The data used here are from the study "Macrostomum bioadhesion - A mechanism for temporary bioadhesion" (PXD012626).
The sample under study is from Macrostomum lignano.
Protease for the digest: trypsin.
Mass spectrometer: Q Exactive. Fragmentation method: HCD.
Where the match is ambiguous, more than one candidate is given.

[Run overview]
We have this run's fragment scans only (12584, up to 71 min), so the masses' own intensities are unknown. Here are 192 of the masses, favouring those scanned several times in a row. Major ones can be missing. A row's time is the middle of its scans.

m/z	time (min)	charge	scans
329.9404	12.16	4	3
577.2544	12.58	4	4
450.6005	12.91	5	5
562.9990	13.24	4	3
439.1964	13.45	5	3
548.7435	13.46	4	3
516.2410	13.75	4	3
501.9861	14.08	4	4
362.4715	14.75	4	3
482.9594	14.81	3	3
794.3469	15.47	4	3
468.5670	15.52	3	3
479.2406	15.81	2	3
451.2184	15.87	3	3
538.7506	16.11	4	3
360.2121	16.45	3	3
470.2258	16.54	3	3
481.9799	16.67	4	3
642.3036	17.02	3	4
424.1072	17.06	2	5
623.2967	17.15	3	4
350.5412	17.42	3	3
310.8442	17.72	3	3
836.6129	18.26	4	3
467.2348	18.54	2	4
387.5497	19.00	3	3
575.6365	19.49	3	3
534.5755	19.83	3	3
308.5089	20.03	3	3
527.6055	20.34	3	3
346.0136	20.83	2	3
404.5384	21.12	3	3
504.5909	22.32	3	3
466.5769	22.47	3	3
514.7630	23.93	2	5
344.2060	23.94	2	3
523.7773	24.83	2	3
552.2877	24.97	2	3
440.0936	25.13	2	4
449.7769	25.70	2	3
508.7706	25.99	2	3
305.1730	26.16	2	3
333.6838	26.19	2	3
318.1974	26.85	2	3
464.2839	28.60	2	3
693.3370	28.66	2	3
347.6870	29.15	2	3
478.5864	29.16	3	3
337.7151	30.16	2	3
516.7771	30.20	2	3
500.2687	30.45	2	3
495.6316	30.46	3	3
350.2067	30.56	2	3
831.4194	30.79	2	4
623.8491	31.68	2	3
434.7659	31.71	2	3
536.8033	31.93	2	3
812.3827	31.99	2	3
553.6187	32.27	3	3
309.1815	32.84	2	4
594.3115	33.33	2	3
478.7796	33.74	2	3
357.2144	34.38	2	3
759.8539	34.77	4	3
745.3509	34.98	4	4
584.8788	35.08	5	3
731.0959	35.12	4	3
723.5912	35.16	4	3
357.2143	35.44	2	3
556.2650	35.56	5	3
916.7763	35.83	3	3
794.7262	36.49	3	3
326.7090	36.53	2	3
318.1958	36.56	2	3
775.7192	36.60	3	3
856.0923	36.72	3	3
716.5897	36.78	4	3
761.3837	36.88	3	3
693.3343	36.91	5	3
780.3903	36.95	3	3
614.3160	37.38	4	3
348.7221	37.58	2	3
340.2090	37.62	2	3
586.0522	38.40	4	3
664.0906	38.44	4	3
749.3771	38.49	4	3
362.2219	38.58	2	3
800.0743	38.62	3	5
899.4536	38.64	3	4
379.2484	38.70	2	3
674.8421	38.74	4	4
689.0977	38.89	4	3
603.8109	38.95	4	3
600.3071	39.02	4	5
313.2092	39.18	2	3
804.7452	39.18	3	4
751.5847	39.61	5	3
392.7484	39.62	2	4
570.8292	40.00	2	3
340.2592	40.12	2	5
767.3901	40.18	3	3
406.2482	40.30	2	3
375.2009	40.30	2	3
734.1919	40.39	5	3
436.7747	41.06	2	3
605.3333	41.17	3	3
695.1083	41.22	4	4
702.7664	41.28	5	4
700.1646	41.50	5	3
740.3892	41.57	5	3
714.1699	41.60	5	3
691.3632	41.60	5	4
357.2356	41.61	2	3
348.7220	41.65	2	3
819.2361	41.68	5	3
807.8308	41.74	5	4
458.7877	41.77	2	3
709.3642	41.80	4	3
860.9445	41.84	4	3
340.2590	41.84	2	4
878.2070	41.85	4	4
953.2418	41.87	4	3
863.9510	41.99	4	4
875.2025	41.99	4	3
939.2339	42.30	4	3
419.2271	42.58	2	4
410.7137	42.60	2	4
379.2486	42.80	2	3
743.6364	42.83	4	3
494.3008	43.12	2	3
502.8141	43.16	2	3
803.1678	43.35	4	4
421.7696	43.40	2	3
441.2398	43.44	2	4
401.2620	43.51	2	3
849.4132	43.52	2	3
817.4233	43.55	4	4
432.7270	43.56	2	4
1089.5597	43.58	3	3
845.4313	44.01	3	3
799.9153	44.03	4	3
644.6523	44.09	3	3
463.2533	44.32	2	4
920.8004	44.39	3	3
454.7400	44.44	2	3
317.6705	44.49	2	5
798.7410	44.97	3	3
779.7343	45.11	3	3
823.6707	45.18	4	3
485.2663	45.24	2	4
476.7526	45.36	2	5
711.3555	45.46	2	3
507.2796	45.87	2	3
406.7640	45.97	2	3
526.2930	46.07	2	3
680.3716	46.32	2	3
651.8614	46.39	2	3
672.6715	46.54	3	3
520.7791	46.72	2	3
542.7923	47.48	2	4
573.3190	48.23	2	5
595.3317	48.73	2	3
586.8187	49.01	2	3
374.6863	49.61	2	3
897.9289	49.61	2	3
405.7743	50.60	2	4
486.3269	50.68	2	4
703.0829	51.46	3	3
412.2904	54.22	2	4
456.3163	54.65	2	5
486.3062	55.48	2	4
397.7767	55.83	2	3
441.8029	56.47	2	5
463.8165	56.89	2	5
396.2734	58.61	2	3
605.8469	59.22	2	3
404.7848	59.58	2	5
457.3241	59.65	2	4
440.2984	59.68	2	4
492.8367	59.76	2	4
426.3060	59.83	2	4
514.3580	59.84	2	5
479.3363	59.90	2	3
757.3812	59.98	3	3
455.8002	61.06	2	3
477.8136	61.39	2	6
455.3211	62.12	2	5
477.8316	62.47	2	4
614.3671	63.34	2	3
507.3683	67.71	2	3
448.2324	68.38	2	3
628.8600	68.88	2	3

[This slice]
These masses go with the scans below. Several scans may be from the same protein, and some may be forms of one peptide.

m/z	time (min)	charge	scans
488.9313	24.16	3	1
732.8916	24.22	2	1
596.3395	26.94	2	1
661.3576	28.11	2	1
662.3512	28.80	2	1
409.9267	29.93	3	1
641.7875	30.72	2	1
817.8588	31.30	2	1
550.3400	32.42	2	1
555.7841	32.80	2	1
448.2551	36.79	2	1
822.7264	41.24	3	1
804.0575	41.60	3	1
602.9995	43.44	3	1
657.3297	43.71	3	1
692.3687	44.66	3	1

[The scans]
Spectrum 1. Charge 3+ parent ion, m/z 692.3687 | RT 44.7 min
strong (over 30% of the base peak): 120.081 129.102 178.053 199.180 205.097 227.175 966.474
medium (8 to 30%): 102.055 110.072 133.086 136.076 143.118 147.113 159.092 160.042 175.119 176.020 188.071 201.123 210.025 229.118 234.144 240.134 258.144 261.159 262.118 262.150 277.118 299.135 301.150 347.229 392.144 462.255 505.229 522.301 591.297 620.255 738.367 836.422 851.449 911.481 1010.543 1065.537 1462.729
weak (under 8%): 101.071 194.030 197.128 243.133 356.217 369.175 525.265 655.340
Candidates:
#1 ILEEKPSNVVDIFEDISK, 0.99
Protein: Protein kinase domain-containing protein (A0A1I8INK1)
Assignments: 147.113 y1, 234.144 y2, 347.229 y3, 462.255 y4, 591.297 y5, 738.367 y6, 851.449 y7, 966.474 y8, 1065.537 y9, 1462.729 y13, 227.175 b2, 356.217 b3, 911.481 b8, 1010.543 b9, 129.102 y1-H2O, 199.180 a2, 201.123 int. IS, 229.118 int. DI, 240.134 int. EK-H2O, 243.133 int. LE, 258.144 int. EK, 261.159 int. IF, 277.118 int. FE, 299.135 int. PSN, 301.150 int. SNV, 392.144 int. FED, 505.229 int. DIFE, 102.055 E immonium, 120.081 F immonium

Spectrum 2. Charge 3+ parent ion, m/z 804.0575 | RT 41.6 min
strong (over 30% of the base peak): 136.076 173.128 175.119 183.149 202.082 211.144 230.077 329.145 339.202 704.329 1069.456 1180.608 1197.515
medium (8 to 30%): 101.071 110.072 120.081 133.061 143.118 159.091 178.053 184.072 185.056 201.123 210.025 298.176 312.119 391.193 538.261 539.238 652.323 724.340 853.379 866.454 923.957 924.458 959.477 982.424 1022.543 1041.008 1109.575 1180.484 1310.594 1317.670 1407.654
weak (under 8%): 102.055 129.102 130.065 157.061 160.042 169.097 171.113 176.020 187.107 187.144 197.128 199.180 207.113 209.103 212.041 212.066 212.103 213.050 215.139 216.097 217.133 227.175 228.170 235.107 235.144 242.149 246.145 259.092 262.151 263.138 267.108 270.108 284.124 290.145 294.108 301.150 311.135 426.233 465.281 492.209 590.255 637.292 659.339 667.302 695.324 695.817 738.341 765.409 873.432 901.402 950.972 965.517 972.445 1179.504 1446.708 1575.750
Candidates:
#1 NDVYATGLEEHASGVTLLGC(+57.02)FR as its M+1 isotope, 0.99
Protein: WSC domain-containing protein (BOX15_Mlig000253g7, A0A267FNB3)
Assignments: 175.119 y1, 539.238 y4, 652.323 y5, 765.409 y6, 866.454 y7, 965.517 y8, 1022.543 y9, 1109.575 y10, 1180.608 y11, 1317.670 y12, 659.339 y12(2+), 1446.708 y13, 1575.750 y14, 873.432 y16(2+), 923.957 y17(2+), 959.477 y18(2+), 1041.008 y19(2+), 230.077 b2, 329.145 b3, 492.209 b4, 950.972 y18-NH3(2+), 212.066 b2-H2O, 213.050 b2-NH3, 311.135 b3-H2O, 312.119 b3-NH3, 202.082 a2, 301.150 a3, 143.118 int. GL-CO, 171.113 int. GL, 173.128 int. VT-CO, 187.144 int. TL-CO, 197.128 int. TL-H2O, 199.180 int. LL-CO, 201.123 int. VT, 207.113 int. YA-CO, 209.103 int. HA, 215.139 int. TL, 216.097 int. ASG, 227.175 int. LL, 235.107 int. YA, 235.144 int. VY-CO, 259.092 int. EE, 263.138 int. VY, 267.108 int. EH, 102.055 E immonium, 110.072 H immonium, 120.081 F immonium, 136.076 Y immonium, 924.458 y17(2+) isotope

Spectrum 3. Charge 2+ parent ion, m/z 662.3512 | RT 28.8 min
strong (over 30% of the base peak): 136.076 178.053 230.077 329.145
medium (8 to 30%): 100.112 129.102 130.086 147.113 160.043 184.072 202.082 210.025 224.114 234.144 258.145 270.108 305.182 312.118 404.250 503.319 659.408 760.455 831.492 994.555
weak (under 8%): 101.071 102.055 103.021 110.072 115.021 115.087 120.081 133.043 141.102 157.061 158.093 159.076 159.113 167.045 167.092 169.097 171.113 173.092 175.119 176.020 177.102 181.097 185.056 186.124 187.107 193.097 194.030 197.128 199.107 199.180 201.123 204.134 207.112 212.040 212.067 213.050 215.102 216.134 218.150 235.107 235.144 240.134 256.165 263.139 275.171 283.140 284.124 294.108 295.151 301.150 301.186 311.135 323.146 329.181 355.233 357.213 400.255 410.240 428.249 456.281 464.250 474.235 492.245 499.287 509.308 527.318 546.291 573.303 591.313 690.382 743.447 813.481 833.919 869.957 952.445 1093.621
Candidates:
#1 NDVYATGVVVASK as its M+1 isotope, 0.99
Protein: WSC domain-containing protein (BOX15_Mlig000253g7, A0A267FNB3)
Assignments: 147.113 y1, 234.144 y2, 305.182 y3, 404.250 y4, 503.319 y5, 659.408 y7, 760.455 y8, 831.492 y9, 994.555 y10, 1093.621 y11, 230.077 b2, 329.145 b3, 129.102 y1-H2O, 130.086 y1-NH3, 216.134 y2-H2O, 813.481 y9-H2O, 212.067 b2-H2O, 213.050 b2-NH3, 311.135 b3-H2O, 312.118 b3-NH3, 202.082 a2, 301.150 a3, 159.076 int. TG, 171.113 int. VA, 173.092 int. AT, 187.107 int. DV-CO, 207.112 int. YA-CO, 215.102 int. DV, 235.107 int. YA, 235.144 int. VY-CO, 240.134 int. TGV-H2O, 256.165 int. GVV, 258.145 int. TGV, 263.139 int. VY, 329.181 int. ATGV, 355.233 int. GVVV, 357.213 int. TGVV, 136.076 Y immonium

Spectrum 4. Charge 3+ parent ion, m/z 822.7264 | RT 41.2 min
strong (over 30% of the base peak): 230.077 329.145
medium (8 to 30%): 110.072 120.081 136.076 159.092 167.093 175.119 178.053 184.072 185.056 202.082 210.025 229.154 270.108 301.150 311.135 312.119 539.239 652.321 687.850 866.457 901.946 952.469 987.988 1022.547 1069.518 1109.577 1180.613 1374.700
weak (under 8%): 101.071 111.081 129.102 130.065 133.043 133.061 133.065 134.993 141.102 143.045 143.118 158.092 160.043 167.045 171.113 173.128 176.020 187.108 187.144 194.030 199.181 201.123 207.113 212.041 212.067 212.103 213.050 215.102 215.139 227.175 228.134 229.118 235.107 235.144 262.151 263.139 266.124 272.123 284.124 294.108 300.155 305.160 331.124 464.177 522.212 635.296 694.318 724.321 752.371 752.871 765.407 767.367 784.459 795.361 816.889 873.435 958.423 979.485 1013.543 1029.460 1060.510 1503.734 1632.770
Candidates:
#1 NDVYATGLEEH(+57.02)ASGVTLLGC(+57.02)FR, 0.90
Protein: WSC domain-containing protein (BOX15_Mlig000253g7, A0A267FNB3)
Assignments: 175.119 y1, 539.239 y4, 652.321 y5, 765.407 y6, 866.457 y7, 1022.547 y9, 1109.577 y10, 1180.613 y11, 1374.700 y12, 687.850 y12(2+), 1503.734 y13, 752.371 y13(2+), 1632.770 y14, 816.889 y14(2+), 873.435 y15(2+), 901.946 y16(2+), 952.469 y17(2+), 987.988 y18(2+), 1069.518 y19(2+), 230.077 b2, 329.145 b3, 158.092 y1-NH3, 305.160 y2-NH3, 522.212 y4-NH3, 635.296 y5-NH3, 1060.510 y19-H2O(2+), 212.067 b2-H2O, 213.050 b2-NH3, 311.135 b3-H2O, 312.119 b3-NH3, 202.082 a2, 301.150 a3, 143.118 int. GL-CO, 171.113 int. GL, 173.128 int. VT-CO, 187.108 int. DV-CO, 187.144 int. TL-CO, 199.181 int. LL-CO, 201.123 int. VT, 207.113 int. YA-CO, 215.102 int. DV, 215.139 int. TL, 227.175 int. LL, 235.107 int. YA, 235.144 int. VY-CO, 263.139 int. VY, 266.124 int. H(+57.02)A, 300.155 int. GLE, 110.072 H immonium, 120.081 F immonium, 133.043 C(cam) immonium, 136.076 Y immonium, 752.871 y13(2+) isotope

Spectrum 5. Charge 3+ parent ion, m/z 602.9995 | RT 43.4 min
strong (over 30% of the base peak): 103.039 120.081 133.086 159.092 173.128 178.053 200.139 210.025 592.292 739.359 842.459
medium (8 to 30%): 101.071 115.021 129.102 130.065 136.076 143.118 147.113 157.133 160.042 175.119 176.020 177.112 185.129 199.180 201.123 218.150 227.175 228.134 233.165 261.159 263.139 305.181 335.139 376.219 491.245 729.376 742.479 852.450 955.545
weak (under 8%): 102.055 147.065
Candidates:
#1 LADKDSVLLLFTDASAK, 0.99
Protein: WSC domain-containing protein (BOX15_Mlig000253g7, A0A267FNB3)
Assignments: 147.113 y1, 218.150 y2, 305.181 y3, 376.219 y4, 491.245 y5, 592.292 y6, 739.359 y7, 852.450 y8, 185.129 b2, 729.376 b7, 842.459 b8, 955.545 b9, 129.102 y1-H2O, 200.139 y2-H2O, 201.123 y2-NH3, 263.139 b5-H2O(2+), 157.133 a2, 199.180 int. LL-CO, 227.175 int. LL, 233.165 int. LF-CO, 261.159 int. LF, 120.081 F immonium

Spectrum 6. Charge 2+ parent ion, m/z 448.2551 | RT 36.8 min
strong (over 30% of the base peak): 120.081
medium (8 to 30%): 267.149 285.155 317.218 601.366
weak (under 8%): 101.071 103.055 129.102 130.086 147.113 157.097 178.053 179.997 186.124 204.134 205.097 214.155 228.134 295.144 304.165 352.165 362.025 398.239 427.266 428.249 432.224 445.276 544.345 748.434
Candidates:
#1 FFGVQIGK, 0.99
Protein: WSC domain-containing protein (BOX15_Mlig000253g7, A0A267FNB3)
Assignments: 147.113 y1, 204.134 y2, 317.218 y3, 445.276 y4, 544.345 y5, 601.366 y6, 748.434 y7, 295.144 b2, 352.165 b3, 129.102 y1-H2O, 130.086 y1-NH3, 186.124 y2-H2O, 427.266 y4-H2O, 428.249 y4-NH3, 267.149 a2, 157.097 int. GV, 205.097 int. FG, 228.134 int. VQ, 285.155 int. GVQ, 304.165 int. FGV, 398.239 int. GVQI, 432.224 int. FGVQ, 101.071 Q immonium, 120.081 F immonium

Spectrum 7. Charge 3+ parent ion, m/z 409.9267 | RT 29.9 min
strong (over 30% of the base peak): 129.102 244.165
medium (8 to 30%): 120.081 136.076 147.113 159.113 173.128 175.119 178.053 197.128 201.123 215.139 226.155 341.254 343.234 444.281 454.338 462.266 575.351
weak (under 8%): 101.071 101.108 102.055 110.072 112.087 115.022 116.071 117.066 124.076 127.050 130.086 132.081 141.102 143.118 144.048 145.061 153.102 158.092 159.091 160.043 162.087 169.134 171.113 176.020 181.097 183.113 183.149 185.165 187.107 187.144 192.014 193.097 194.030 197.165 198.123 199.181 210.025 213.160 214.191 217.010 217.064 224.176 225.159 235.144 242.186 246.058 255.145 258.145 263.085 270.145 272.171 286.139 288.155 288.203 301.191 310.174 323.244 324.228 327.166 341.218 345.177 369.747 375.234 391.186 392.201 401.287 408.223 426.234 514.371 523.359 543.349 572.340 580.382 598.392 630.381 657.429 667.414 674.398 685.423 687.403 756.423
Candidates:
#1 KLVLSGSVTVPK, 0.99
Protein: WSC domain-containing protein (BOX15_Mlig000253g7, A0A267FNB3)
Assignments: 147.113 y1, 244.165 y2, 343.234 y3, 444.281 y4, 543.349 y5, 630.381 y6, 687.403 y7, 242.186 b2, 341.254 b3, 454.338 b4, 598.392 b6, 685.423 b7, 129.102 y1-H2O, 130.086 y1-NH3, 226.155 y2-H2O, 756.423 y8-H2O, 224.176 b2-H2O, 225.159 b2-NH3, 323.244 b3-H2O, 324.228 b3-NH3, 523.359 b5-H2O, 580.382 b6-H2O, 667.414 b7-H2O, 101.108 a1, 214.191 a2, 657.429 a7, 258.145 int. LSG, 270.145 int. SVT-H2O, 288.155 int. SVT, 345.177 int. LSGS

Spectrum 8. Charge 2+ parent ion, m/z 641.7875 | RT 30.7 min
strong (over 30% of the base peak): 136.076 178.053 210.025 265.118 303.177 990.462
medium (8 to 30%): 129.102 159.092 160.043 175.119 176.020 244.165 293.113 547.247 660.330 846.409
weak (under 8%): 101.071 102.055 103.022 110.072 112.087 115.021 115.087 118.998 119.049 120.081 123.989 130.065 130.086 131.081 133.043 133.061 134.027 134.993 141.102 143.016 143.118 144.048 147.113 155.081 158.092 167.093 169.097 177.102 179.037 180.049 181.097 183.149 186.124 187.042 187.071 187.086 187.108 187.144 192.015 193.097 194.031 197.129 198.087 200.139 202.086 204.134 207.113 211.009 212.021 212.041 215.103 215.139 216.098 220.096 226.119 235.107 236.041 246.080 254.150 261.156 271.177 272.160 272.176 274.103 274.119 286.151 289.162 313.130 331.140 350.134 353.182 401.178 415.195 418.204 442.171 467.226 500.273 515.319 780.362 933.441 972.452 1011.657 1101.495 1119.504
Candidates:
#1 YEGSWIEDQR, 0.99
Protein: UBA domain-containing protein (A0A1I8HE14)
Assignments: 175.119 y1, 303.177 y2, 418.204 y3, 547.247 y4, 660.330 y5, 846.409 y6, 933.441 y7, 467.226 y7(2+), 990.462 y8, 1119.504 y9, 293.113 b2, 350.134 b3, 158.092 y1-NH3, 286.151 y2-NH3, 401.178 y3-NH3, 415.195 y6-NH3(2+), 972.452 y8-H2O, 1101.495 y9-H2O, 265.118 a2, 187.071 int. EG, 274.103 int. EGS, 274.119 int. SW, 313.130 int. GSW-H2O, 331.140 int. GSW, 101.071 Q immonium, 102.055 E immonium, 112.087 R-NH3 immonium, 136.076 Y immonium, 159.092 W immonium

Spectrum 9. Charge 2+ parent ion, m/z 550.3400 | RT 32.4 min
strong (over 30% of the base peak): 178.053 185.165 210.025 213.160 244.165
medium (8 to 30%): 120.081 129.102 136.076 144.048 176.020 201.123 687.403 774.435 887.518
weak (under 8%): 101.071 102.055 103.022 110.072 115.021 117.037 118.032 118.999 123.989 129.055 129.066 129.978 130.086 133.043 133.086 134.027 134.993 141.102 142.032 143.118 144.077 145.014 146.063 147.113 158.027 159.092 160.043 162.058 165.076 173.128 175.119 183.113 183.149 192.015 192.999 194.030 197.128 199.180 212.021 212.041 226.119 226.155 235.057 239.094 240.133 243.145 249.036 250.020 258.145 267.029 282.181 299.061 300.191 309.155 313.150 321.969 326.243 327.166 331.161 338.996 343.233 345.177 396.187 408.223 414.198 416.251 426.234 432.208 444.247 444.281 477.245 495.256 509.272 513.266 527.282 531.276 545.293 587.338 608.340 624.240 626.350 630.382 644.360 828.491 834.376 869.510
Compared with scan 7, the neutral mass is about 128.09 Da lighter. The peaks in common include scan 7's y1, y2, y3, y4, y6 and y7. Moved by the same mass: that scan's b3 to 213.160 (b2 here), b4 to 326.243 (b3 here).
Candidates:
#1 LVLSGSVTVPK, 0.99
Protein: WSC domain-containing protein (BOX15_Mlig000253g7, A0A267FNB3)
Assignments: 147.113 y1, 244.165 y2, 343.233 y3, 444.281 y4, 630.382 y6, 687.403 y7, 774.435 y8, 887.518 y9, 213.160 b2, 326.243 b3, 129.102 y1-H2O, 130.086 y1-NH3, 226.155 y2-H2O, 869.510 y9-H2O, 185.165 a2, 240.133 int. LSG-H2O, 258.145 int. LSG, 282.181 int. VLS-H2O, 300.191 int. VLS, 331.161 int. SGSV, 345.177 int. LSGS

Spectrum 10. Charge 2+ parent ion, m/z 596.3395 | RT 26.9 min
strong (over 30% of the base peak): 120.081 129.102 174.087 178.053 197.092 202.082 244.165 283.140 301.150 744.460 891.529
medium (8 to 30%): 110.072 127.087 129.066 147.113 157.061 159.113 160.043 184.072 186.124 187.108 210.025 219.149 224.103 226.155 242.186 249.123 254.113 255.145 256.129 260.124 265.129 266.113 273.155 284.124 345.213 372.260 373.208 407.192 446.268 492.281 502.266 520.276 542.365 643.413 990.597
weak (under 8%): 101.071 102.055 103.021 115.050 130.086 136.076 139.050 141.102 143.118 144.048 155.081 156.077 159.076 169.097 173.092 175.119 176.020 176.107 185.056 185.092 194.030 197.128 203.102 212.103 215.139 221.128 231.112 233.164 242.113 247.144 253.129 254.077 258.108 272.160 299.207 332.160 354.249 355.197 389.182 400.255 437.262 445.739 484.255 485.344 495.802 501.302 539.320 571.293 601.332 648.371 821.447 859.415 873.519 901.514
Candidates:
#1 NSVFTTGLKPK, 0.99
Protein: WSC domain-containing protein (BOX15_Mlig000253g7, A0A267FNB3)
Assignments: 147.113 y1, 244.165 y2, 372.260 y3, 485.344 y4, 542.365 y5, 643.413 y6, 744.460 y7, 891.529 y8, 446.268 y8(2+), 990.597 y9, 495.802 y9(2+), 539.320 y10(2+), 202.082 b2, 301.150 b3, 129.102 y1-H2O, 130.086 y1-NH3, 226.155 y2-H2O, 354.249 y3-H2O, 873.519 y8-H2O, 437.262 y8-H2O(2+), 184.072 b2-H2O, 185.056 b2-NH3, 283.140 b3-H2O, 284.124 b3-NH3, 174.087 a2, 273.155 a3, 159.076 int. TG, 159.113 int. SV-CO, 169.097 int. SV-H2O, 185.092 int. TT-H2O, 187.108 int. SV, 203.102 int. TT, 219.149 int. VF-CO, 221.128 int. FT-CO, 231.112 int. FT-H2O, 242.113 int. TTG-H2O, 242.186 int. LK, 247.144 int. VF, 249.123 int. FT, 260.124 int. TTG, 272.160 int. TGL, 299.207 int. GLK, 373.208 int. TTGL, 400.255 int. TGLK, 407.192 int. FTTG, 120.081 F immonium

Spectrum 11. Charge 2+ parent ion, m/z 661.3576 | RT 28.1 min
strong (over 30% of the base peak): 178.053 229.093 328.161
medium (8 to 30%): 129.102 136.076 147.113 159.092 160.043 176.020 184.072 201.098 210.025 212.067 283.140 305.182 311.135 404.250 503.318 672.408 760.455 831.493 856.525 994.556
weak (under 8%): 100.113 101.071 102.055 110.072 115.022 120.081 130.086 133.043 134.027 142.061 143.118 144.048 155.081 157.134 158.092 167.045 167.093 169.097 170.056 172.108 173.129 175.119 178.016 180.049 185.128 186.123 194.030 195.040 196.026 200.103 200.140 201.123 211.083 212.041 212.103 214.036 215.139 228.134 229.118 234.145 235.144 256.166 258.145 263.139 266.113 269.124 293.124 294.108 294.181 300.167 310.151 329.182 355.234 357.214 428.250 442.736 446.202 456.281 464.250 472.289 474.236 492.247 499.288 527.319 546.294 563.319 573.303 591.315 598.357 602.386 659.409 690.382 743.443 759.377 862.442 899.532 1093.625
Candidates:
#1 NNVYATGVVVASK, 0.99
Protein: WSC domain-containing protein (BOX15_Mlig000253g7, A0A267FNB3)
Assignments: 147.113 y1, 234.145 y2, 305.182 y3, 404.250 y4, 503.318 y5, 602.386 y6, 659.409 y7, 760.455 y8, 831.493 y9, 994.556 y10, 1093.625 y11, 229.093 b2, 328.161 b3, 129.102 y1-H2O, 130.086 y1-NH3, 211.083 b2-H2O, 212.067 b2-NH3, 310.151 b3-H2O, 311.135 b3-NH3, 201.098 a2, 300.167 a3, 235.144 int. VY-CO, 256.166 int. GVV, 258.145 int. TGV, 263.139 int. VY, 329.182 int. ATGV, 355.234 int. GVVV, 357.214 int. TGVV, 136.076 Y immonium

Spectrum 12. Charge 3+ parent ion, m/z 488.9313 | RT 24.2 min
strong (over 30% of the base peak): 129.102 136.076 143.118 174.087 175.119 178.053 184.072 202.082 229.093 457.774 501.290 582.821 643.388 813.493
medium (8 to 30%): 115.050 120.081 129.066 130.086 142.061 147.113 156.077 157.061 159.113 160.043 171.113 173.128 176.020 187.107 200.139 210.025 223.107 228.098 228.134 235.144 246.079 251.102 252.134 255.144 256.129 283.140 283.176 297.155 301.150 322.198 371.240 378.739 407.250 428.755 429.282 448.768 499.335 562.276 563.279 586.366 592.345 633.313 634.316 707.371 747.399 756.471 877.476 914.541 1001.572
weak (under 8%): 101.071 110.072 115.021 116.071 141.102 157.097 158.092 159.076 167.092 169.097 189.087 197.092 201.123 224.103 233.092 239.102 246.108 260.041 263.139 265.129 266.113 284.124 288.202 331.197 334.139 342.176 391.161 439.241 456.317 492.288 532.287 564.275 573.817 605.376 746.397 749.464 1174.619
Candidates:
#1 NSVYSTGIGSKPVR, 0.99
Protein: WSC domain-containing protein (BOX15_Mlig000253g7, A0A267FNB3)
Assignments: 175.119 y1, 371.240 y3, 499.335 y4, 586.366 y5, 643.388 y6, 322.198 y6(2+), 756.471 y7, 378.739 y7(2+), 813.493 y8, 407.250 y8(2+), 914.541 y9, 457.774 y9(2+), 1001.572 y10, 501.290 y10(2+), 582.821 y11(2+), 202.082 b2, 301.150 b3, 158.092 y1-NH3, 448.768 y9-H2O(2+), 492.288 y10-H2O(2+), 573.817 y11-H2O(2+), 184.072 b2-H2O, 283.140 b3-H2O, 284.124 b3-NH3, 174.087 a2, 143.118 int. GI-CO, 159.076 int. TG, 159.113 int. SV-CO, 169.097 int. SV-H2O, 171.113 int. GI, 187.107 int. SV, 189.087 int. ST, 223.107 int. YS-CO, 228.098 int. STG-H2O, 228.134 int. GIG, 233.092 int. YS-H2O, 235.144 int. VY-CO, 246.108 int. STG, 251.102 int. YS, 263.139 int. VY, 136.076 Y immonium

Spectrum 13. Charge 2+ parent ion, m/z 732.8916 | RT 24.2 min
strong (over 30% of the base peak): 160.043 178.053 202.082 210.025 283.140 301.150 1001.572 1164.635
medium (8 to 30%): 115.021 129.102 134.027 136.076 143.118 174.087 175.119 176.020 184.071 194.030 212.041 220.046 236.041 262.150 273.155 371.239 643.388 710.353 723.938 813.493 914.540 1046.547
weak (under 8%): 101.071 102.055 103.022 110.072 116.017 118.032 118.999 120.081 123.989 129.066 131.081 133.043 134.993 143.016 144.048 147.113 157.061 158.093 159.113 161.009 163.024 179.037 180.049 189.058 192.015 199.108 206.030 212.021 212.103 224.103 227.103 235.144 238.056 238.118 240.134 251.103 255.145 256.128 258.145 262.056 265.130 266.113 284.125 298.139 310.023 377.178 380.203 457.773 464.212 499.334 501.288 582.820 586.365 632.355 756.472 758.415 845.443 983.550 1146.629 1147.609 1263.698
Same neutral mass as scan 12, at another charge and at about the same time. Shared peaks include that scan's y6, y7, y8, y9, y9(2+), y10, y10(2+) and y11(2+).
Candidates:
#1 NSVYSTGIGSKPVR, 0.99
Protein: WSC domain-containing protein (BOX15_Mlig000253g7, A0A267FNB3)
Assignments: 175.119 y1, 371.239 y3, 499.334 y4, 586.365 y5, 643.388 y6, 756.472 y7, 813.493 y8, 914.540 y9, 457.773 y9(2+), 1001.572 y10, 501.288 y10(2+), 1164.635 y11, 582.820 y11(2+), 1263.698 y12, 632.355 y12(2+), 202.082 b2, 301.150 b3, 464.212 b4, 158.093 y1-NH3, 1146.629 y11-H2O, 1147.609 y11-NH3, 184.071 b2-H2O, 283.140 b3-H2O, 284.125 b3-NH3, 174.087 a2, 273.155 a3, 240.134 int. IGS-H2O, 251.103 int. YS, 258.145 int. IGS, 136.076 Y immonium

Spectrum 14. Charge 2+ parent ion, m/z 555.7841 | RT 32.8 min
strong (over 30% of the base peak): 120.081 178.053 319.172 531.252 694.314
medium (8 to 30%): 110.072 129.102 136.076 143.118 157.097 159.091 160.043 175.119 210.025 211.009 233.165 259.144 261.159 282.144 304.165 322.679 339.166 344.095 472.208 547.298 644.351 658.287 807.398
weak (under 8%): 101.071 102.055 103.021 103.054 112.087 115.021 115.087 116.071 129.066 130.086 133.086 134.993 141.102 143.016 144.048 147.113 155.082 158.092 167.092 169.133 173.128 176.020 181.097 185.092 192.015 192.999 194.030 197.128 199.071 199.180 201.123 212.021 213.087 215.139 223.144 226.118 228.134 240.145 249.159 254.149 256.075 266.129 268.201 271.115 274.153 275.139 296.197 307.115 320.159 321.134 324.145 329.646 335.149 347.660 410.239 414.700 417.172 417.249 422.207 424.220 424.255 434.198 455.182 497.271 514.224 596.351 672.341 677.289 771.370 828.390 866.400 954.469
Candidates:
#1 GVFIYPDGSR, 0.99
Protein: UBA domain-containing protein (A0A1I8HE14)
Assignments: 175.119 y1, 319.172 y3, 434.198 y4, 531.252 y5, 266.129 y5(2+), 694.314 y6, 347.660 y6(2+), 807.398 y7, 954.469 y8, 157.097 b2, 304.165 b3, 417.249 b4, 158.092 y1-NH3, 417.172 y4-NH3, 514.224 y5-NH3, 677.289 y6-NH3, 129.102 a2, 185.092 int. PD-CO, 213.087 int. PD, 233.165 int. FI-CO, 261.159 int. FI, 424.220 int. FIY, 112.087 R-NH3 immonium, 120.081 F immonium, 136.076 Y immonium

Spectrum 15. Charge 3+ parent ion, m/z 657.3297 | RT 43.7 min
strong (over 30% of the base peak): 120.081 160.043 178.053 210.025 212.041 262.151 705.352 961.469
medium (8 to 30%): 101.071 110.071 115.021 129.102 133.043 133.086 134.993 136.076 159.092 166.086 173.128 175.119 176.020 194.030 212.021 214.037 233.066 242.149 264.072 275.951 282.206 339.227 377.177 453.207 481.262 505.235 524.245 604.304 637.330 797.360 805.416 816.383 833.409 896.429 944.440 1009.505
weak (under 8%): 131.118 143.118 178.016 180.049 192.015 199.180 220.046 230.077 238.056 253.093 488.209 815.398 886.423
Candidates:
#1 SLHDALC(+57.02)VLQQTVQDSR, 0.99
Protein: Uncharacterized protein (BOX15_Mlig016053g1, A0A267GUD8)
Assignments: 175.119 y1, 262.151 y2, 377.177 y3, 505.235 y4, 604.304 y5, 705.352 y6, 833.409 y7, 961.469 y8, 453.207 b4, 524.245 b5, 637.330 b6, 797.360 b7, 896.429 b8, 1009.505 b9, 488.209 y4-NH3, 815.398 y7-H2O, 816.383 y7-NH3, 944.440 y8-NH3, 173.128 a2, 101.071 Q immonium, 110.071 H immonium, 133.043 C(cam) immonium

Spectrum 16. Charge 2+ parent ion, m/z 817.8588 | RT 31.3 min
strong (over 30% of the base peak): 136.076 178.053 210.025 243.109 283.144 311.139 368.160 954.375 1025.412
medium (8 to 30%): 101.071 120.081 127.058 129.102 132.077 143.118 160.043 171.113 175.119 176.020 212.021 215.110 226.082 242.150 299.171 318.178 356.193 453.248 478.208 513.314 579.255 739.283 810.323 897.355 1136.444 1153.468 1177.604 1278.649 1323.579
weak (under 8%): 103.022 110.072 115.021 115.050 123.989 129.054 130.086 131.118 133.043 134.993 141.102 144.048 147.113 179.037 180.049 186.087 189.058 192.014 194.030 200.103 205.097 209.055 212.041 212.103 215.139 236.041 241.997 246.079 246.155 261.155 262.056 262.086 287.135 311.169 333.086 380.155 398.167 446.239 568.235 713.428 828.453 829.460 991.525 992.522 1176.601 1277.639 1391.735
Candidates:
#1 YFGLQAGSAC(+57.02)TC(+57.02)GNK as its M+1 isotope, 0.99
Protein: WSC domain-containing protein (BOX15_Mlig000253g7, A0A267FNB3)
Assignments: 147.113 y1, 261.155 y2, 318.178 y3, 478.208 y4, 579.255 y5, 739.283 y6, 810.323 y7, 897.355 y8, 954.375 y9, 1025.412 y10, 1153.468 y11, 1323.579 y13, 311.139 b2, 368.160 b3, 129.102 y1-H2O, 130.086 y1-NH3, 1136.444 y11-NH3, 568.235 y11-H2O(2+), 283.144 a2, 287.135 int. AGSA, 299.171 int. GLQ, 446.239 int. FGLQ, 101.071 Q immonium, 120.081 F immonium, 133.043 C(cam) immonium, 136.076 Y immonium

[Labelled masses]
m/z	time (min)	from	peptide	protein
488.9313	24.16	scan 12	NSVYSTGIGSKPVR	WSC domain-containing protein (A0A267FNB3)
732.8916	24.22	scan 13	NSVYSTGIGSKPVR	WSC domain-containing protein (A0A267FNB3)
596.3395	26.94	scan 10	NSVFTTGLKPK	WSC domain-containing protein (A0A267FNB3)
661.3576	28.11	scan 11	NNVYATGVVVASK	WSC domain-containing protein (A0A267FNB3)
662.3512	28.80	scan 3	NDVYATGVVVASK as its M+1 isotope	WSC domain-containing protein (A0A267FNB3)
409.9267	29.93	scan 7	KLVLSGSVTVPK	WSC domain-containing protein (A0A267FNB3)
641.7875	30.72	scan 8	YEGSWIEDQR	UBA domain-containing protein (A0A1I8HE14)
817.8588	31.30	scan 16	YFGLQAGSAC(+57.02)TC(+57.02)GNK as its M+1 isotope	WSC domain-containing protein (A0A267FNB3)
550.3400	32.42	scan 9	LVLSGSVTVPK	WSC domain-containing protein (A0A267FNB3)
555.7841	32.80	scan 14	GVFIYPDGSR	UBA domain-containing protein (A0A1I8HE14)
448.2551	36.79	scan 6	FFGVQIGK	WSC domain-containing protein (A0A267FNB3)
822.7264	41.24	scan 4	NDVYATGLEEH(+57.02)ASGVTLLGC(+57.02)FR	WSC domain-containing protein (A0A267FNB3)
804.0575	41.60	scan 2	NDVYATGLEEHASGVTLLGC(+57.02)FR as its M+1 isotope	WSC domain-containing protein (A0A267FNB3)
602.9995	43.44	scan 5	LADKDSVLLLFTDASAK	WSC domain-containing protein (A0A267FNB3)
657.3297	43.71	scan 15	SLHDALC(+57.02)VLQQTVQDSR	Uncharacterized protein (A0A267GUD8)
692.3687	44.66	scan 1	ILEEKPSNVVDIFEDISK	Protein kinase domain-containing protein (A0A1I8INK1)

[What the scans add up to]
- Scans 2, 3, 4, 5, 6, 7, 9, 10, 11, 12, 13 and 16: 10 peptides of WSC domain-containing protein (BOX15_Mlig000253g7, A0A267FNB3). These scans cover residues 79-89, 135-142, 179-200, 233-247, 277-290, 310-321, 377-389, 578-590 and 1106-1122 of its 1315 residues.
- Scans 8 and 14: 2 peptides of UBA domain-containing protein (A0A1I8HE14). These scans cover residues 673-692 of its 860 residues.